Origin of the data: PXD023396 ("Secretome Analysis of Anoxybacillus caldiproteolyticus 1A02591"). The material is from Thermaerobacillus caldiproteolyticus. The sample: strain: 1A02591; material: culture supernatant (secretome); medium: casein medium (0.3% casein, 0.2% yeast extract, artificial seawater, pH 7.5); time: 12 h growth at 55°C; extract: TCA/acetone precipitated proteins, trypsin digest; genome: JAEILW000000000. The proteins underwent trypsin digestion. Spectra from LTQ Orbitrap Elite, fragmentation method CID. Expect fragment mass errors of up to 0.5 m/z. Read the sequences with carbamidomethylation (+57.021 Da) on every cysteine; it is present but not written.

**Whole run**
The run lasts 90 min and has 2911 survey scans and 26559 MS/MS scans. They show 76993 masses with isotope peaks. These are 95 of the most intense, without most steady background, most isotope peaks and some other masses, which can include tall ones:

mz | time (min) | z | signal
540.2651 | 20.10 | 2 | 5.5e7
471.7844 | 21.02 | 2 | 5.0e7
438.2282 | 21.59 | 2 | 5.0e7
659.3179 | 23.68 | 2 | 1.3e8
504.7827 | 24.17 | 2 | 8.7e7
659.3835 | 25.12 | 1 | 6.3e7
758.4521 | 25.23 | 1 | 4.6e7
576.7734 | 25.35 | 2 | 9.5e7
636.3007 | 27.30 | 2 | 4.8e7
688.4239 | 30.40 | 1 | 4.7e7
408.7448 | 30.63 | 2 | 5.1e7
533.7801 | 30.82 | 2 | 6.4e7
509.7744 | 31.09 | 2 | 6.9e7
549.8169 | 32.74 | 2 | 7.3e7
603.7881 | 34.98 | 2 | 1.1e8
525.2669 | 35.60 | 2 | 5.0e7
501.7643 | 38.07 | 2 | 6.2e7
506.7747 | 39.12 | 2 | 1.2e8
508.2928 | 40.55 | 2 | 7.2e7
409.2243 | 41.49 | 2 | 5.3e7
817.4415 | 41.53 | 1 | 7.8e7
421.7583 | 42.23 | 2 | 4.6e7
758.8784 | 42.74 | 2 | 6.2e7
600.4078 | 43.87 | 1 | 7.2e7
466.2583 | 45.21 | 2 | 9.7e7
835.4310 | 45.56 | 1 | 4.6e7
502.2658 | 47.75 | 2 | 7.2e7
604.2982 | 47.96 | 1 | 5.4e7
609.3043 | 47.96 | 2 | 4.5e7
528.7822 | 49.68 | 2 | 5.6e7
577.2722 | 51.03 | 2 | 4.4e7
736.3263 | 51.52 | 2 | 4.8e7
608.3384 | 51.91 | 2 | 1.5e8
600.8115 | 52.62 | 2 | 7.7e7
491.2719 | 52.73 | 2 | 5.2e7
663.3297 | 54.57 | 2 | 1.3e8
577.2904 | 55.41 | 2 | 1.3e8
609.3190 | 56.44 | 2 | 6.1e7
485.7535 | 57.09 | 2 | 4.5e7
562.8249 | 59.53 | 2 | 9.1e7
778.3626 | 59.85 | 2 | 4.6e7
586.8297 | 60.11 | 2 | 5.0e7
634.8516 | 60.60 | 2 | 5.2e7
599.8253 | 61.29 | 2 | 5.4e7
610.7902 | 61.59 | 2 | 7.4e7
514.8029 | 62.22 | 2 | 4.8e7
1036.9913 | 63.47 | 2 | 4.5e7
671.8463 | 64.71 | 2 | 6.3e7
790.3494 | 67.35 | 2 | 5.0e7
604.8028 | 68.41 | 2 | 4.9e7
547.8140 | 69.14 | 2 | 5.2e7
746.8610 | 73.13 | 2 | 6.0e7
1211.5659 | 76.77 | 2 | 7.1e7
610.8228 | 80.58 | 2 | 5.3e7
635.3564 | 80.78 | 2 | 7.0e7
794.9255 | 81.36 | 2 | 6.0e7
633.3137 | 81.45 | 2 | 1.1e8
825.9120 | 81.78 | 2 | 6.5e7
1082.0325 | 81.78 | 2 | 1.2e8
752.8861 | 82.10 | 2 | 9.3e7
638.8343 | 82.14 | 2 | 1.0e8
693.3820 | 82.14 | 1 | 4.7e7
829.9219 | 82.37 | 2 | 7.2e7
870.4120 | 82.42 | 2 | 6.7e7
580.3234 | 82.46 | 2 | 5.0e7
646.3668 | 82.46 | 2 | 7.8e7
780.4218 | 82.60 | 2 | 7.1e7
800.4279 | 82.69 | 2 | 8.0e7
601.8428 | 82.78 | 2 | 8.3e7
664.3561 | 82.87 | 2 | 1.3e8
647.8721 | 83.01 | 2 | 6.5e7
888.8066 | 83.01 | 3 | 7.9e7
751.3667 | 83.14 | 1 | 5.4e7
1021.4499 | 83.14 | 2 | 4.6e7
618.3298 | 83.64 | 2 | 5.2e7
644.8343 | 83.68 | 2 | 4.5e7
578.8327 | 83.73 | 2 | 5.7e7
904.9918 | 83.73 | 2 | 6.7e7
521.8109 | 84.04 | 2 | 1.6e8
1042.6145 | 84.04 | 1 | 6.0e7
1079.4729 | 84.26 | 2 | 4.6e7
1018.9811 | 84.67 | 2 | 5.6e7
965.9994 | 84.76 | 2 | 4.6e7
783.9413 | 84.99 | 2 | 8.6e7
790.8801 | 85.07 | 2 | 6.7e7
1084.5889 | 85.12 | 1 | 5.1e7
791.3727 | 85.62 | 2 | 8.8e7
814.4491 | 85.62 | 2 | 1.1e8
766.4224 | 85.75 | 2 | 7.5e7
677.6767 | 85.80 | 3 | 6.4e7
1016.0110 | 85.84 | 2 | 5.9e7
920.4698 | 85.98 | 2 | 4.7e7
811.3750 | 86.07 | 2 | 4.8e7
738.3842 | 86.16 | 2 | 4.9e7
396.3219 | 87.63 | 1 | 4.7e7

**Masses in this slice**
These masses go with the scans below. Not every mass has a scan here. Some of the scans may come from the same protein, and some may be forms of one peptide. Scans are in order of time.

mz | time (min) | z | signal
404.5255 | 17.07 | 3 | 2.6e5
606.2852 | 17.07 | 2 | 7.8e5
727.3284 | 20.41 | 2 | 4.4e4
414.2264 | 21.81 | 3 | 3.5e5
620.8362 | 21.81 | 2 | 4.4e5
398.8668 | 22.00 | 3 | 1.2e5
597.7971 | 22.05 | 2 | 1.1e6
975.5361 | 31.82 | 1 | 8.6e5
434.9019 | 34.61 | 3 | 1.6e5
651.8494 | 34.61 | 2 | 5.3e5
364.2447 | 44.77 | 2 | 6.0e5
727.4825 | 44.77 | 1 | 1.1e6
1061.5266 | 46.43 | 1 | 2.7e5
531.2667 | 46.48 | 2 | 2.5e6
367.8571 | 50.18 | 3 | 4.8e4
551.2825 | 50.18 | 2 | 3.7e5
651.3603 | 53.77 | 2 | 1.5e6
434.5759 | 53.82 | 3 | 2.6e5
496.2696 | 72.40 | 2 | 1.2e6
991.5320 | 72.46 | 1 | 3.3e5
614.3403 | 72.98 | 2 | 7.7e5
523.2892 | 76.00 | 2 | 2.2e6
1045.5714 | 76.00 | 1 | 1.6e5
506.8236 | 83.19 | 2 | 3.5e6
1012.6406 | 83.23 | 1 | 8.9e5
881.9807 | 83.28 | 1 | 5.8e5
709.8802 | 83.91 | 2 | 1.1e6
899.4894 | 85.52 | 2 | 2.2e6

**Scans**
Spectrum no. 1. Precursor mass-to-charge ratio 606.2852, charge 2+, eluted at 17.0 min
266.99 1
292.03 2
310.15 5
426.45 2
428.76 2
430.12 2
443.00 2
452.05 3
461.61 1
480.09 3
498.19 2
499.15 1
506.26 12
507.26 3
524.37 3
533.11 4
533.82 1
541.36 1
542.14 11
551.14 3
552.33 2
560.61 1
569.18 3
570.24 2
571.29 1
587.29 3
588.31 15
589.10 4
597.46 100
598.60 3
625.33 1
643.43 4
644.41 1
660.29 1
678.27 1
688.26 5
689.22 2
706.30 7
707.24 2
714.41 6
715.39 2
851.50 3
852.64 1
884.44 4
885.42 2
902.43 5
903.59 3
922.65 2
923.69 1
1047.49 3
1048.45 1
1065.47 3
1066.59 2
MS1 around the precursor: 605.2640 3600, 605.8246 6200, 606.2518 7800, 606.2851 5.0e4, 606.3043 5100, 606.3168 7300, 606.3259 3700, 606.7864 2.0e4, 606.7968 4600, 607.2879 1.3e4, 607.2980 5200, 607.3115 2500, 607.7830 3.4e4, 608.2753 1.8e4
Potential peptides:
1. ECAHAHPVYK - almost certain
From: Probable nitronate monooxygenase (HNR31_000911, A0A7V9Z508, Thermaerobacillus caldiproteolyticus)
Ion assignments:
310.15 y2
506.26 y4
643.43 y5
714.41 y6
851.50 y7
922.65 y8
542.14 y9^2+
498.19 b4
569.18 b5
706.30 b6
902.43 b8
480.09 b4-H2O
551.14 b5-H2O
688.26 b6-H2O
884.44 b8-H2O
1047.49 b9-H2O
597.46 prec-H2O^2+
507.26 y4 isotope
644.41 y5 isotope
689.22 b6-H2O isotope
707.24 b6 isotope
715.39 y6 isotope
852.64 y7 isotope
885.42 b8-H2O isotope
903.59 b8 isotope
923.69 y8 isotope
1048.45 b9-H2O isotope

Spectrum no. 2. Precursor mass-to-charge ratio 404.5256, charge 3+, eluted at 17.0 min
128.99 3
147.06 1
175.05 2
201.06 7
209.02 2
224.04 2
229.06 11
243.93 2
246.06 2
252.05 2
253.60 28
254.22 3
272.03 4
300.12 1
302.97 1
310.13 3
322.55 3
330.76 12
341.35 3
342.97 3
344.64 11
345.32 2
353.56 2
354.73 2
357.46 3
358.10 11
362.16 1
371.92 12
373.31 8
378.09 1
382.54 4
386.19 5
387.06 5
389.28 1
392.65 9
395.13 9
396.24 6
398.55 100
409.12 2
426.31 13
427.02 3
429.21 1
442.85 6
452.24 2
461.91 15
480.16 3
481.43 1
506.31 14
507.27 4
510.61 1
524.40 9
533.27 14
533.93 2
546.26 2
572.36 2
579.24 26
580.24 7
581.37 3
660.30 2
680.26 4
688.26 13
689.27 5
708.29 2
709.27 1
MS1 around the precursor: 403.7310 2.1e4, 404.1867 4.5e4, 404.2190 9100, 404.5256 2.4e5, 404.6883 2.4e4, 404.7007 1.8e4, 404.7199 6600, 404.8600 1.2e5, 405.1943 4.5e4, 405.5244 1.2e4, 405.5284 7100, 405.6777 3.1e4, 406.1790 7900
Potential peptides:
1. ECAHAHPVYK - almost certain
From: Probable nitronate monooxygenase (HNR31_000911, A0A7V9Z508, Thermaerobacillus caldiproteolyticus)
Ion assignments:
310.13 y2
506.31 y4
253.60 y4^2+
358.10 y6^2+
426.31 y7^2+
461.91 y8^2+
533.27 b9^2+
272.03 b2-H2O
480.16 b4-H2O
688.26 b6-H2O
344.64 b6-H2O^2+
524.40 b9-H2O^2+
398.55 prec-H2O^3+
507.27 y4 isotope
689.27 b6-H2O isotope

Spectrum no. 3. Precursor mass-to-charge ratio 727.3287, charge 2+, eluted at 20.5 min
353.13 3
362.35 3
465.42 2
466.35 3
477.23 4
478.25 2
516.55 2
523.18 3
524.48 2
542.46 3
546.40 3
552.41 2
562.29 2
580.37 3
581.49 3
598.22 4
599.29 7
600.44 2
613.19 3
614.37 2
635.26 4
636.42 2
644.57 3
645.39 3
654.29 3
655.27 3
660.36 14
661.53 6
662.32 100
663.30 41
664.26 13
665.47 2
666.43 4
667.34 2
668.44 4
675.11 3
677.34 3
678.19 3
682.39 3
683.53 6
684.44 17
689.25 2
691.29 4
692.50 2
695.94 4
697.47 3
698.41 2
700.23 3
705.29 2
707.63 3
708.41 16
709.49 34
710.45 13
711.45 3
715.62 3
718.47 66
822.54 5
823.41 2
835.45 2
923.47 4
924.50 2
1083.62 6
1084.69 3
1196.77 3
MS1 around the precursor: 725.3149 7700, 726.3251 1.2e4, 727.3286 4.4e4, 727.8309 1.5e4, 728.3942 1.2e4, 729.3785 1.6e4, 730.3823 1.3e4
Potential peptides: none found

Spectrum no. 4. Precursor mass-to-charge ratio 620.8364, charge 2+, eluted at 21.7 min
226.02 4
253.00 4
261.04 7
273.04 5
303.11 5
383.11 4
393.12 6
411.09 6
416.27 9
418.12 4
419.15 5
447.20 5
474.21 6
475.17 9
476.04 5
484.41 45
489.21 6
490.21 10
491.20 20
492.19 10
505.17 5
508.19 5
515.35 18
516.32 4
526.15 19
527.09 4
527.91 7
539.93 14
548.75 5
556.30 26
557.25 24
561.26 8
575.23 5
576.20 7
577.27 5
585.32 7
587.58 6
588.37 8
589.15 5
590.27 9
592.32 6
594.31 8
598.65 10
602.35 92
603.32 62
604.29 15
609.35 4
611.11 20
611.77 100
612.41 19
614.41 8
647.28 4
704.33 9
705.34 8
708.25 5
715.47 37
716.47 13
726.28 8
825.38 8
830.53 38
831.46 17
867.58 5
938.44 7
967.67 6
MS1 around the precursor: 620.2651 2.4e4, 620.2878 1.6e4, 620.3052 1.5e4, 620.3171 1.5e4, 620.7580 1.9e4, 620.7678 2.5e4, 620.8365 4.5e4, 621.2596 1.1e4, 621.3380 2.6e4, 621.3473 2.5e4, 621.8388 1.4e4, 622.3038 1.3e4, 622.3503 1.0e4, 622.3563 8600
Potential peptides:
1. GSEHDTVVIKR - almost certain
From: Probable nitronate monooxygenase (HNR31_000911, A0A7V9Z508, Thermaerobacillus caldiproteolyticus)
Ion assignments:
303.11 y2
416.27 y3
515.35 y4
614.41 y5
715.47 y6
830.53 y7
967.67 y8
484.41 y8^2+
548.75 y9^2+
592.32 y10^2+
411.09 b4
526.15 b5
726.28 b7
825.38 b8
938.44 b9
539.93 y9-H2O^2+
393.12 b4-H2O
508.19 b5-H2O
708.25 b7-H2O
383.11 a4
611.77 prec-H2O^2+
516.32 y4 isotope
527.09 b5 isotope
716.47 y6 isotope
831.46 y7 isotope

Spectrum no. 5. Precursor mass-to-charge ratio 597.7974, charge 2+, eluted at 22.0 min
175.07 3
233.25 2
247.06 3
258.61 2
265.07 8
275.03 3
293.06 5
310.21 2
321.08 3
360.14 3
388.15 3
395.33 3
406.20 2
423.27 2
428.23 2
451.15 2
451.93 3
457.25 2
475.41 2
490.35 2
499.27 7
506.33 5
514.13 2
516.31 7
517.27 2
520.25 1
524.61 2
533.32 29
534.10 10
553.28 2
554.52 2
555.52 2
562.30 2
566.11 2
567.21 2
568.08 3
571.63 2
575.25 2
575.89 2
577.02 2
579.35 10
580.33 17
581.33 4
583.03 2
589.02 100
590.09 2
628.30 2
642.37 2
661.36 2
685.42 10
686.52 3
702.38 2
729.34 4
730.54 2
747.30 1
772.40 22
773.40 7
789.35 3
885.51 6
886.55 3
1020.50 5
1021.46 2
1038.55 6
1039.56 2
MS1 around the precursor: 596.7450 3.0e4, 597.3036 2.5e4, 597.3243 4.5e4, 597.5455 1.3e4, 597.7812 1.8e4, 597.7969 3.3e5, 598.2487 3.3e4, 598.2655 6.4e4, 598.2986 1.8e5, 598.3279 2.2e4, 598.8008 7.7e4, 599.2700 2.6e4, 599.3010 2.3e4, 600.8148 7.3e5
Potential peptides:
1. EYISGEANRR - highly likely
From: Probable nitronate monooxygenase (HNR31_000911, A0A7V9Z508, Thermaerobacillus caldiproteolyticus)
Ion assignments:
175.07 y1
516.31 y4
702.38 y6
789.35 y7
395.33 y7^2+
451.93 y8^2+
533.32 y9^2+
293.06 b2
406.20 b3
1020.50 b9
499.27 y4-NH3
628.30 y5-NH3
685.42 y6-NH3
772.40 y7-NH3
885.51 y8-NH3
275.03 b2-H2O
388.15 b3-H2O
265.07 a2
589.02 prec-H2O^2+
517.27 y4 isotope
686.52 y6-NH3 isotope
773.40 y7-NH3 isotope
886.55 y8-NH3 isotope
1021.46 b9 isotope

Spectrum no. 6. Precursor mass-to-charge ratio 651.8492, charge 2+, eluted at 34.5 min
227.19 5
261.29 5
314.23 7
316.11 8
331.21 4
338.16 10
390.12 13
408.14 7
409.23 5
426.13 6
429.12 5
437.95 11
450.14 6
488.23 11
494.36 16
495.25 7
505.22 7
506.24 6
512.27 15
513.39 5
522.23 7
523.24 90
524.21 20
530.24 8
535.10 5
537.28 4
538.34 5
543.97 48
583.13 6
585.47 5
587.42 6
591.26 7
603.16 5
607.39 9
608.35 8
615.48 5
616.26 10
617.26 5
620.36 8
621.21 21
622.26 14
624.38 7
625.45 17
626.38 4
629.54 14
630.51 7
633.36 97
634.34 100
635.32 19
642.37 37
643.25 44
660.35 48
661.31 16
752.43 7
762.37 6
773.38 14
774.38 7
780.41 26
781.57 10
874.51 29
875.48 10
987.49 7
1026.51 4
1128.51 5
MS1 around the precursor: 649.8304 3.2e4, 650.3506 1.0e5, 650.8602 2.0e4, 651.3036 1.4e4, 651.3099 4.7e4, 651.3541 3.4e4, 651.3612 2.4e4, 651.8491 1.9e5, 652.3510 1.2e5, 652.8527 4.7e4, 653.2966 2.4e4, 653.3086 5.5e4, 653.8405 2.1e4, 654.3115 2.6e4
Potential peptides:
1. TDVITLHPNHR - almost certain
From: Acetoin utilization protein AcuB (HNR31_000585, A0A7W0BXB1, Thermaerobacillus caldiproteolyticus)
Ion assignments:
426.13 y3
523.24 y4
660.35 y5
773.38 y6
874.51 y7
437.95 y7^2+
987.49 y8
494.36 y8^2+
543.97 y9^2+
316.11 b3
429.12 b4
530.24 b5
780.41 b7
1128.51 b10
408.14 y3-H2O
505.22 y4-H2O
512.27 b5-H2O
762.37 b7-H2O
752.43 a7
642.37 prec-H2O^2+
513.39 b5-H2O isotope
524.21 y4 isotope
661.31 y5 isotope
774.38 y6 isotope
781.57 b7 isotope
875.48 y7 isotope

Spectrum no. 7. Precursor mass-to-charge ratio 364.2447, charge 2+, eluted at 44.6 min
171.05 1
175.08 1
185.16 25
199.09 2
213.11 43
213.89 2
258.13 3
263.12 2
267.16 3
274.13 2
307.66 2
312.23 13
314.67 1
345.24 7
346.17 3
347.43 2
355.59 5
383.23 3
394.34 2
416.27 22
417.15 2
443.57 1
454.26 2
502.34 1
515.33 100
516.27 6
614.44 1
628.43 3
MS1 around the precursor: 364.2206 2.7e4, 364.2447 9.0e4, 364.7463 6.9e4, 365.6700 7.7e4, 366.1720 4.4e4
Potential peptides:
1. VLVAAVR - almost certain
From: Probable nitronate monooxygenase (HNR31_000911, A0A7V9Z508, Thermaerobacillus caldiproteolyticus)
Ion assignments:
175.08 y1
345.24 y3
416.27 y4
515.33 y5
258.13 y5^2+
628.43 y6
213.11 b2
312.23 b3
383.23 b4
454.26 b5
185.16 a2
417.15 y4 isotope
516.27 y5 isotope

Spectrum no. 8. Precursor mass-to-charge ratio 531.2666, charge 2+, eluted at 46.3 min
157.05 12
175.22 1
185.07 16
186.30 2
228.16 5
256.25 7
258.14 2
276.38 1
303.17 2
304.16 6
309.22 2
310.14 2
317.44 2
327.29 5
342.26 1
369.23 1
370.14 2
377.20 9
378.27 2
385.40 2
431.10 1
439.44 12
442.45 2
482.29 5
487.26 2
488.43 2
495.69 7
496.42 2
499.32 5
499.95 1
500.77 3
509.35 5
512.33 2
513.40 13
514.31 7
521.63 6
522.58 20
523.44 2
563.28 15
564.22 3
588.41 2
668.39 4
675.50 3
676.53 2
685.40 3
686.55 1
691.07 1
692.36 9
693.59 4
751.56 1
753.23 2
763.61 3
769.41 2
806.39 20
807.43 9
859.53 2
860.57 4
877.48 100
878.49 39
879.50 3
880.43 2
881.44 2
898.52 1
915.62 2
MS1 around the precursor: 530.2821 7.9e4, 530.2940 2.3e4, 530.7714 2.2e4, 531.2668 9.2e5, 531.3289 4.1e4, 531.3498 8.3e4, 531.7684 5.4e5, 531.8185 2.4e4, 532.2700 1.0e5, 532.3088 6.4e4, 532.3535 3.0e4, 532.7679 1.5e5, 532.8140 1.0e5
Potential peptides:
1. AIANEWTEK - almost certain
From: Probable nitronate monooxygenase (HNR31_000911, A0A7V9Z508, Thermaerobacillus caldiproteolyticus)
Ion assignments:
377.20 y3
563.28 y4
692.36 y5
806.39 y6
877.48 y7
439.44 y7^2+
495.69 y8^2+
185.07 b2
256.25 b3
370.14 b4
499.32 b5
685.40 b6
258.14 y2-H2O
482.29 b5-NH3
668.39 b6-NH3
157.05 a2
228.16 a3
522.58 prec-H2O^2+
378.27 y3 isotope
564.22 y4 isotope
686.55 b6 isotope
807.43 y6 isotope
878.49 y7 isotope

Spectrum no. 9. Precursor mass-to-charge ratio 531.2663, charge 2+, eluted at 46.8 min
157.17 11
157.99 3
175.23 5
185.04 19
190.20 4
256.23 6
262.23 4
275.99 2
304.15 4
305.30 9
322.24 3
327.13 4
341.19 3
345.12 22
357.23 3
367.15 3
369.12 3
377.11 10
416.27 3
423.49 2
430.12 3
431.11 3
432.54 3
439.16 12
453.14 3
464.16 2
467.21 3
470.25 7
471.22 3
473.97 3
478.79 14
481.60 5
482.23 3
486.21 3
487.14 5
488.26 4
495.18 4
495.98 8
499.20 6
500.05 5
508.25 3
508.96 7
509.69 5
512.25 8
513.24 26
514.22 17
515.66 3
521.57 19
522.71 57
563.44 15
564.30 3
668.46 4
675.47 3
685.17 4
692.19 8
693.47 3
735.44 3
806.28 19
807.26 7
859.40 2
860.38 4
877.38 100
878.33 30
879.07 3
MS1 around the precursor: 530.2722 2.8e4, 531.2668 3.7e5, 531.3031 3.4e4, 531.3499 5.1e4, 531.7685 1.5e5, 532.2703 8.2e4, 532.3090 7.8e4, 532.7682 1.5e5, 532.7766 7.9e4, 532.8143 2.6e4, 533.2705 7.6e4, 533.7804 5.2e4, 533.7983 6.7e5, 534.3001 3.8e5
The same precursor as scan 8. Recurring here: scan 8's b3, b5, b6, y3, y5, y6, y7 and y7^2+.
Potential peptides:
1. AIANEWTEK - almost certain
From: Probable nitronate monooxygenase (HNR31_000911, A0A7V9Z508, Thermaerobacillus caldiproteolyticus)
Ion assignments:
275.99 y2
377.11 y3
692.19 y5
806.28 y6
877.38 y7
439.16 y7^2+
185.04 b2
256.23 b3
499.20 b5
685.17 b6
859.40 y7-H2O
860.38 y7-NH3
482.23 b5-NH3
157.17 a2
807.26 y6 isotope
878.33 y7 isotope

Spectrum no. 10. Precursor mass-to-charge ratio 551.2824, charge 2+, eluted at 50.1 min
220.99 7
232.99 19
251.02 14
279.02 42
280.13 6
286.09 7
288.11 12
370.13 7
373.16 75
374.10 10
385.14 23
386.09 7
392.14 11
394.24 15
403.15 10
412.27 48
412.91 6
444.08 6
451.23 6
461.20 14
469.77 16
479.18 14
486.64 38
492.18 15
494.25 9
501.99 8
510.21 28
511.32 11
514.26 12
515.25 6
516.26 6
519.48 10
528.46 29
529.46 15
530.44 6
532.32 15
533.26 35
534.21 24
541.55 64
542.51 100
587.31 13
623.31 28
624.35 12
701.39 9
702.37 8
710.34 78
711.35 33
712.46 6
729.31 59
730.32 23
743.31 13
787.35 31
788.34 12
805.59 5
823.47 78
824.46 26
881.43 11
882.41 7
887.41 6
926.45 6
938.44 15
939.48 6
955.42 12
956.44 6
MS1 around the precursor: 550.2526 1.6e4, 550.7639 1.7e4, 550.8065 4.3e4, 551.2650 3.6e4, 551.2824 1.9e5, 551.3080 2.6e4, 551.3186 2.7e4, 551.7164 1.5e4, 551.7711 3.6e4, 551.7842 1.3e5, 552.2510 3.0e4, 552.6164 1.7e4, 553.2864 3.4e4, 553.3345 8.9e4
Potential peptides:
1. YDLSLHPEK - almost certain
From: Peptidase S9 prolyl oligopeptidase catalytic domain-containing protein (HNR31_001668, A0A7V9Z6D7, Thermaerobacillus caldiproteolyticus)
Ion assignments:
373.16 y3
510.21 y4
623.31 y5
710.34 y6
823.47 y7
412.27 y7^2+
938.44 y8
469.77 y8^2+
279.02 b2
392.14 b3
479.18 b4
729.31 b6
955.42 b8
492.18 y4-H2O
461.20 b4-H2O
251.02 a2
451.23 a4
542.51 prec-H2O^2+
511.32 y4 isotope
624.35 y5 isotope
711.35 y6 isotope
730.32 b6 isotope
824.46 y7 isotope
939.48 y8 isotope
956.44 b8 isotope

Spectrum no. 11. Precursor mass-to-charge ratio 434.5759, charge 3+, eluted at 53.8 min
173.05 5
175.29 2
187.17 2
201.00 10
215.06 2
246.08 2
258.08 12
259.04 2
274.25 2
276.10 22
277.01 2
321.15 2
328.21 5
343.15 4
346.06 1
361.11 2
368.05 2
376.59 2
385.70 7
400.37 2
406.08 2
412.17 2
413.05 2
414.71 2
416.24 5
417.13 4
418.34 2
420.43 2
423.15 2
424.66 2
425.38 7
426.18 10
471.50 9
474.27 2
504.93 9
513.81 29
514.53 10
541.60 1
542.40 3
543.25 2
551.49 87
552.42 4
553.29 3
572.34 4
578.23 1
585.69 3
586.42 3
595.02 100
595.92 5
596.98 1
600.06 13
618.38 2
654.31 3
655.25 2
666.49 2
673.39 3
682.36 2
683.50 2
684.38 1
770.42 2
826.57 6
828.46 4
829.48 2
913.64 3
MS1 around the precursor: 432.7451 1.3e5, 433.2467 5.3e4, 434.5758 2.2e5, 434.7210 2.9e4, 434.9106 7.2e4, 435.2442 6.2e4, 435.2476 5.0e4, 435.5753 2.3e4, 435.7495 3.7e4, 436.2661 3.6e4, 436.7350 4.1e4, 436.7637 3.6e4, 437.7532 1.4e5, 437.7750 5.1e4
Potential peptides:
1. ISCLPIVKDEK - almost certain
From: Acetoin utilization protein AcuB (HNR31_000585, A0A7W0BXB1, Thermaerobacillus caldiproteolyticus)
Ion assignments:
276.10 y2
828.46 y7
414.71 y7^2+
471.50 y8^2+
551.49 y9^2+
595.02 y10^2+
201.00 b2
361.11 b3
513.81 b9^2+
258.08 y2-H2O
504.93 b9-H2O^2+
173.05 a2
829.48 y7 isotope

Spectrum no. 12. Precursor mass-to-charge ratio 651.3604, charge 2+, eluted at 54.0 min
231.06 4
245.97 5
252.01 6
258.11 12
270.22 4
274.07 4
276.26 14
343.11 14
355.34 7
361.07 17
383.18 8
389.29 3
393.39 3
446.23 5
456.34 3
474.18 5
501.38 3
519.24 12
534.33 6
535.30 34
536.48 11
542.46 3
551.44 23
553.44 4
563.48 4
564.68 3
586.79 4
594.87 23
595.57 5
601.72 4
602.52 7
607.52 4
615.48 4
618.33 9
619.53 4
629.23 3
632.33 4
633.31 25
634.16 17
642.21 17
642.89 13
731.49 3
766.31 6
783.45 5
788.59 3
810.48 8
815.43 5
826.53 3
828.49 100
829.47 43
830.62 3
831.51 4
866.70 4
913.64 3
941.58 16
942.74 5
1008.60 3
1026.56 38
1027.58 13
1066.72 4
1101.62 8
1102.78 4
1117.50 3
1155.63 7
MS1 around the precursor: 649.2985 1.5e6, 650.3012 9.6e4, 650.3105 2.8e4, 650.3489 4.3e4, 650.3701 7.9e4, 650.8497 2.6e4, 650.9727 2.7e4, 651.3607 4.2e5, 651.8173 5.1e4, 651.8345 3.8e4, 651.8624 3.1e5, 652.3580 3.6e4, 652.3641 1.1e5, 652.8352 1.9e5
The same neutral mass as scan 11, in a different charge state and at about the same time. The peaks in common include that scan's b3, y2, y7, y9^2+ and y10^2+.
Potential peptides:
1. ISCLPIVKDEK - almost certain
From: Acetoin utilization protein AcuB (HNR31_000585, A0A7W0BXB1, Thermaerobacillus caldiproteolyticus)
Ion assignments:
276.26 y2
519.24 y4
618.33 y5
731.49 y6
828.49 y7
941.58 y8
1101.62 y9
551.44 y9^2+
594.87 y10^2+
361.07 b3
474.18 b4
783.45 b7
1026.56 b9
1155.63 b10
258.11 y2-H2O
810.48 y7-H2O
343.11 b3-H2O
1008.60 b9-H2O
446.23 a4
642.21 prec-H2O^2+
619.53 y5 isotope
829.47 y7 isotope
942.74 y8 isotope
1027.58 b9 isotope
1102.78 y9 isotope

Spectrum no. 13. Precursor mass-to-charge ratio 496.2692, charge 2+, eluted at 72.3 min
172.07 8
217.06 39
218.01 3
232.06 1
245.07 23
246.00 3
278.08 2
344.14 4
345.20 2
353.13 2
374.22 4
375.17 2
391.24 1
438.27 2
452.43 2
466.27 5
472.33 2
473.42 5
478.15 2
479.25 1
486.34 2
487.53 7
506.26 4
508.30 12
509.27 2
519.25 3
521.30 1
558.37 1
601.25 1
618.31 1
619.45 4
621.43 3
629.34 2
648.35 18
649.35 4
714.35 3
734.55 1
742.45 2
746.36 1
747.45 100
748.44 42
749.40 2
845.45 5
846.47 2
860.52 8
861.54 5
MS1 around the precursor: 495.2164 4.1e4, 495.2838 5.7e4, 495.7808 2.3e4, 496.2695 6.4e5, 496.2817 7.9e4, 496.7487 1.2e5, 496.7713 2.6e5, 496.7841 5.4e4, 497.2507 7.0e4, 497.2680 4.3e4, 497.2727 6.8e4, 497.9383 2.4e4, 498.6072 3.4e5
Potential peptides:
1. MIVEQIMK - almost certain
From: Acetoin utilization protein AcuB (HNR31_000585, A0A7W0BXB1, Thermaerobacillus caldiproteolyticus)
Ion assignments:
519.25 y4
648.35 y5
747.45 y6
860.52 y7
245.07 b2
344.14 b3
473.42 b4
714.35 b6
845.45 b7
217.06 a2
649.35 y5 isotope
748.44 y6 isotope
846.47 b7 isotope
861.54 y7 isotope

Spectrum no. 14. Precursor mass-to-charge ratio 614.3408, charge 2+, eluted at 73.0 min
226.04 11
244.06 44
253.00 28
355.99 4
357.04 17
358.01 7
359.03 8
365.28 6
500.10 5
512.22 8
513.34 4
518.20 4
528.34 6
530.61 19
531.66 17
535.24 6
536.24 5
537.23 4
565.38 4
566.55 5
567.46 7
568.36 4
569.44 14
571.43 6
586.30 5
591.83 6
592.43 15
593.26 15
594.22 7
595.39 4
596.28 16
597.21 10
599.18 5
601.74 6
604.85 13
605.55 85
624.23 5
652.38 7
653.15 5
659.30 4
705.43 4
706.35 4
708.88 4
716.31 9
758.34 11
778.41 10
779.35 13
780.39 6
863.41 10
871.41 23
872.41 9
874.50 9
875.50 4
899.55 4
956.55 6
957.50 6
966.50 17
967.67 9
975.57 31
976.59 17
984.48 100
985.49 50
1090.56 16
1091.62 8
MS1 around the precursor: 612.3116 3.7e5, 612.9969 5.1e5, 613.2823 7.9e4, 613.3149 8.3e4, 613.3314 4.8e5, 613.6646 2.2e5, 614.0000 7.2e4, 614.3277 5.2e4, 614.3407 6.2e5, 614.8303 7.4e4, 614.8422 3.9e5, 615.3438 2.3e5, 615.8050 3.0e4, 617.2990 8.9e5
Potential peptides:
1. HDTGTFVLIPK - almost certain
From: Probable nitronate monooxygenase (HNR31_000911, A0A7V9Z508, Thermaerobacillus caldiproteolyticus)
Ion assignments:
244.06 y2
569.44 y5
716.31 y6
359.03 y6^2+
874.50 y8
975.57 y9
1090.56 y10
253.00 b2
512.22 b5
659.30 b6
758.34 b7
871.41 b8
984.48 b9
226.04 y2-H2O
966.50 b9-H2O
956.55 a9
605.55 prec-H2O^2+
872.41 b8 isotope
875.50 y8 isotope
967.67 b9-H2O isotope
976.59 y9 isotope
985.49 b9 isotope
1091.62 y10 isotope

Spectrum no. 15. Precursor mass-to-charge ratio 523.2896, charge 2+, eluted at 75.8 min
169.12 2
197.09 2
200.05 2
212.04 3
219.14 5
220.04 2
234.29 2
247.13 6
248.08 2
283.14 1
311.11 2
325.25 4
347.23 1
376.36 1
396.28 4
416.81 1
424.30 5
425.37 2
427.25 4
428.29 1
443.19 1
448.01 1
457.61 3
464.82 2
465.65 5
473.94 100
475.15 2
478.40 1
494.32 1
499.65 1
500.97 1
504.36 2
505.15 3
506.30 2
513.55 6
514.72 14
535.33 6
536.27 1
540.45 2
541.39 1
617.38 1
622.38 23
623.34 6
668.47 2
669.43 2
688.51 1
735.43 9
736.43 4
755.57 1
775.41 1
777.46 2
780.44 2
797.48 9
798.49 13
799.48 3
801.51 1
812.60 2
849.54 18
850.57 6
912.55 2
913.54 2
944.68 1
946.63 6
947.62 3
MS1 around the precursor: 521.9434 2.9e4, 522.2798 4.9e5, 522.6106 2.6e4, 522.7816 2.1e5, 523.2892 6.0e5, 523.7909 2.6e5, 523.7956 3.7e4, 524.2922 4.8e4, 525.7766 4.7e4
Potential peptides:
1. VPNLSGMLSK - almost certain
From: Acetoin utilization protein AcuB (HNR31_000585, A0A7W0BXB1, Thermaerobacillus caldiproteolyticus)
Ion assignments:
535.33 y5
622.38 y6
735.43 y7
849.54 y8
946.63 y9
473.94 y9^2+
424.30 b4
396.28 a4
536.27 y5 isotope
623.34 y6 isotope
736.43 y7 isotope
850.57 y8 isotope
947.62 y9 isotope

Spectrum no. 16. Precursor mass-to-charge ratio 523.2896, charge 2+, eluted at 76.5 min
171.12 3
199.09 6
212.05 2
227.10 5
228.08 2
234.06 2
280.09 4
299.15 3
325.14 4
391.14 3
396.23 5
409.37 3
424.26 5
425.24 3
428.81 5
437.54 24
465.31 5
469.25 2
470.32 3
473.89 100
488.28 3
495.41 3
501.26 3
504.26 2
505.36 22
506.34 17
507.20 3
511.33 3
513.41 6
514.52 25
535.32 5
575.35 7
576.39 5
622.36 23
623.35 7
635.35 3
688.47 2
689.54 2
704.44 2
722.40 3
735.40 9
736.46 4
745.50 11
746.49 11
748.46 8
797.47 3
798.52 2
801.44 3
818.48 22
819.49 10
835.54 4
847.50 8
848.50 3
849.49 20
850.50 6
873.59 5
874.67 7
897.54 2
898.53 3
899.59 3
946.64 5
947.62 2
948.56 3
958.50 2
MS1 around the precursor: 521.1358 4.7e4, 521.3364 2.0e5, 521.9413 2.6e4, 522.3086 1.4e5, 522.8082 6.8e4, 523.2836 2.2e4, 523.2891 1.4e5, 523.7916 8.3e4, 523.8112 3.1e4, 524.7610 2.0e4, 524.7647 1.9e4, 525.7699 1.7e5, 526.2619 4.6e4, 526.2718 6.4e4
The same precursor as scan 15. Shared peaks include scan 15's b4, y5, y6, y7, y8 and y9^2+.
Potential peptides:
1. VPNLSGMLSK - almost certain
From: Acetoin utilization protein AcuB (HNR31_000585, A0A7W0BXB1, Thermaerobacillus caldiproteolyticus)
Ion assignments:
535.32 y5
622.36 y6
735.40 y7
849.49 y8
473.89 y9^2+
424.26 b4
511.33 b5
396.23 a4
514.52 prec-H2O^2+
623.35 y6 isotope
736.46 y7 isotope
850.50 y8 isotope

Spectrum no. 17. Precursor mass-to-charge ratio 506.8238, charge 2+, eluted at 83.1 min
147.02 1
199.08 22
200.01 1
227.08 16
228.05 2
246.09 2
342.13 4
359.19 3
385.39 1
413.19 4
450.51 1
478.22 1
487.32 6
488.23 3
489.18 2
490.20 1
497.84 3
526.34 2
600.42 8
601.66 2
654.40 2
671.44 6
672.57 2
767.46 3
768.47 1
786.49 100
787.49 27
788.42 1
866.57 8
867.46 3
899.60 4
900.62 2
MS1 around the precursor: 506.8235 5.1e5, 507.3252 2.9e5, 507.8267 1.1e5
Potential peptides:
1. IIDAIQLVK - almost certain
From: Acetoin utilization protein AcuB (HNR31_000585, A0A7W0BXB1, Thermaerobacillus caldiproteolyticus)
Ion assignments:
359.19 y3
487.32 y4
600.42 y5
671.44 y6
786.49 y7
899.60 y8
227.08 b2
342.13 b3
413.19 b4
526.34 b5
767.46 b7
866.57 b8
199.08 a2
497.84 prec-H2O^2+
488.23 y4 isotope
672.57 y6 isotope
787.49 y7 isotope
867.46 b8 isotope
900.62 y8 isotope

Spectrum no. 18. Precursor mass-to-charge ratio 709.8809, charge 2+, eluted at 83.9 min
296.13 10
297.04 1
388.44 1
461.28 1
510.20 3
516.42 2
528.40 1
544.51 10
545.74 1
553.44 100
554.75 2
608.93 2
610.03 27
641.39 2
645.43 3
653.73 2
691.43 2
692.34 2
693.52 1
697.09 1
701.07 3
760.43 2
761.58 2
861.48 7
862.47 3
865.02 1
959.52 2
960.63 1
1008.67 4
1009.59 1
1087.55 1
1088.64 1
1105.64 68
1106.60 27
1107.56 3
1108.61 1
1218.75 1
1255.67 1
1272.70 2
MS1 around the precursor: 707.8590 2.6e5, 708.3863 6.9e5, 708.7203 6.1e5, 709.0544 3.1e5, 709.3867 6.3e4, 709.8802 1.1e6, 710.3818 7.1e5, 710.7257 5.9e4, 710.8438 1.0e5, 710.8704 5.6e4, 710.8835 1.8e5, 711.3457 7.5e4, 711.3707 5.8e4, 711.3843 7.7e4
Potential peptides:
1. ISIPFTDEQLQK - almost certain
From: Peptidase S9 prolyl oligopeptidase catalytic domain-containing protein (HNR31_001668, A0A7V9Z6D7, Thermaerobacillus caldiproteolyticus)
Ion assignments:
516.42 y4
645.43 y5
760.43 y6
861.48 y7
1008.67 y8
1105.64 y9
553.44 y9^2+
610.03 y10^2+
1272.70 b11
544.51 y9-H2O^2+
296.13 b3-H2O
641.39 b6-H2O
701.07 prec-H2O^2+
862.47 y7 isotope
1009.59 y8 isotope
1106.60 y9 isotope

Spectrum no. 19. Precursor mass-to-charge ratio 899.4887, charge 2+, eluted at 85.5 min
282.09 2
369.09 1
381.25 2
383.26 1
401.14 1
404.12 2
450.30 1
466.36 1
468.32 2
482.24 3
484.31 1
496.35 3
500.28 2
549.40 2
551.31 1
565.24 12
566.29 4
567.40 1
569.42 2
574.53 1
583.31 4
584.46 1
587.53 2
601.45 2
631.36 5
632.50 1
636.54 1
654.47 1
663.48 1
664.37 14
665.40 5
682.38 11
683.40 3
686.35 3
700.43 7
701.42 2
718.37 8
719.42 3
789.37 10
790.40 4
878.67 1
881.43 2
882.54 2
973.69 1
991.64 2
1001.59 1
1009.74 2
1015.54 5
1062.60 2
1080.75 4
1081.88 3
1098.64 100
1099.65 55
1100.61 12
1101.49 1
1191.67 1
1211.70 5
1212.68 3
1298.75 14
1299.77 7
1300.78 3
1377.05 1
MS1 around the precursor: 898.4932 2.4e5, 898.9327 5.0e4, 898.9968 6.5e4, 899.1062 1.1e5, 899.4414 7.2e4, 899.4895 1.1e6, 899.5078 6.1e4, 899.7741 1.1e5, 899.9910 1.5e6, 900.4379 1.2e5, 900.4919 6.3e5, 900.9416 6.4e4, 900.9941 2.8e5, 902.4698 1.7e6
Potential peptides:
1. VVDSVSIPVIASGGIGDGR - almost certain
From: Probable nitronate monooxygenase (HNR31_000911, A0A7V9Z508, Thermaerobacillus caldiproteolyticus)
Ion assignments:
631.36 y7
718.37 y8
789.37 y9
1098.64 y12
1211.70 y13
1298.75 y14
700.43 b7
1080.75 b11
482.24 b5-H2O
569.42 b6-H2O
682.38 b7-H2O
991.64 b10-H2O
632.50 y7 isotope
719.42 y8 isotope
790.40 y9 isotope
1081.88 b11 isotope
1099.65 y12 isotope
1212.68 y13 isotope
1299.77 y14 isotope

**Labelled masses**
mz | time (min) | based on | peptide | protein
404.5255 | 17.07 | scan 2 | ECAHAHPVYK | Probable nitronate monooxygenase (A0A7V9Z508)
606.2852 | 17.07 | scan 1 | ECAHAHPVYK | Probable nitronate monooxygenase (A0A7V9Z508)
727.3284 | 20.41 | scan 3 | unknown | -
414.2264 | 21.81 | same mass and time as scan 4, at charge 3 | GSEHDTVVIKR | Probable nitronate monooxygenase (A0A7V9Z508)
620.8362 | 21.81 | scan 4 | GSEHDTVVIKR | Probable nitronate monooxygenase (A0A7V9Z508)
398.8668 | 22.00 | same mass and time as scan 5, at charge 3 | EYISGEANRR | Probable nitronate monooxygenase (A0A7V9Z508)
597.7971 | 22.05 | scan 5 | EYISGEANRR | Probable nitronate monooxygenase (A0A7V9Z508)
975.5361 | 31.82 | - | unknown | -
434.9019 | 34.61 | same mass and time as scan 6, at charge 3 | TDVITLHPNHR | Acetoin utilization protein AcuB (A0A7W0BXB1)
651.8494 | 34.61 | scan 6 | TDVITLHPNHR | Acetoin utilization protein AcuB (A0A7W0BXB1)
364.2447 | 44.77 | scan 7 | VLVAAVR | Probable nitronate monooxygenase (A0A7V9Z508)
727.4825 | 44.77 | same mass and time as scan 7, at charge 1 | VLVAAVR | Probable nitronate monooxygenase (A0A7V9Z508)
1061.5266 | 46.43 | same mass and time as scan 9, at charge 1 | AIANEWTEK | Probable nitronate monooxygenase (A0A7V9Z508)
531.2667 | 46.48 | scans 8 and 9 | AIANEWTEK | Probable nitronate monooxygenase (A0A7V9Z508)
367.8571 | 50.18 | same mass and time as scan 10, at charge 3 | YDLSLHPEK | Peptidase S9 prolyl oligopeptidase catalytic domain-containing protein (A0A7V9Z6D7)
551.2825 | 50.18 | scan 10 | YDLSLHPEK | Peptidase S9 prolyl oligopeptidase catalytic domain-containing protein (A0A7V9Z6D7)
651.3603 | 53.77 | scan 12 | ISCLPIVKDEK | Acetoin utilization protein AcuB (A0A7W0BXB1)
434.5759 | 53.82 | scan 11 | ISCLPIVKDEK | Acetoin utilization protein AcuB (A0A7W0BXB1)
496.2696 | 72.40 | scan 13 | MIVEQIMK | Acetoin utilization protein AcuB (A0A7W0BXB1)
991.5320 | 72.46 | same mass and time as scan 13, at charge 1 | MIVEQIMK | Acetoin utilization protein AcuB (A0A7W0BXB1)
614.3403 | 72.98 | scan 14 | HDTGTFVLIPK | Probable nitronate monooxygenase (A0A7V9Z508)
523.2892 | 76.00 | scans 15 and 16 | VPNLSGMLSK | Acetoin utilization protein AcuB (A0A7W0BXB1)
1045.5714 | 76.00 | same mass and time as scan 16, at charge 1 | VPNLSGMLSK | Acetoin utilization protein AcuB (A0A7W0BXB1)
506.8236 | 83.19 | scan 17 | IIDAIQLVK | Acetoin utilization protein AcuB (A0A7W0BXB1)
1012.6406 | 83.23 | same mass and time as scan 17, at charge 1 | IIDAIQLVK | Acetoin utilization protein AcuB (A0A7W0BXB1)
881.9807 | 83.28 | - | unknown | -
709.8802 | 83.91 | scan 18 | ISIPFTDEQLQK | Peptidase S9 prolyl oligopeptidase catalytic domain-containing protein (A0A7V9Z6D7)
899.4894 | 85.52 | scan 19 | VVDSVSIPVIASGGIGDGR | Probable nitronate monooxygenase (A0A7V9Z508)

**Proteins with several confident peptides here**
- Scans 1, 2, 4, 5, 7, 8, 9, 14 and 19: 7 peptides of Probable nitronate monooxygenase (HNR31_000911, A0A7V9Z508, Thermaerobacillus caldiproteolyticus). These scans cover residues 120-126, 153-182, 206-215, 221-231, 239-247 and 263-272 of its 319 residues.
- Scans 6, 11, 12, 13, 15, 16 and 17: 5 peptides of Acetoin utilization protein AcuB (HNR31_000585, A0A7W0BXB1, Thermaerobacillus caldiproteolyticus). These scans cover residues 1-28, 103-113 and 144-153 of its 214 residues.
- Scans 10 and 18: 2 peptides of Peptidase S9 prolyl oligopeptidase catalytic domain-containing protein (HNR31_001668, A0A7V9Z6D7, Thermaerobacillus caldiproteolyticus). These scans cover residues 160-171 and 179-187 of its 255 residues.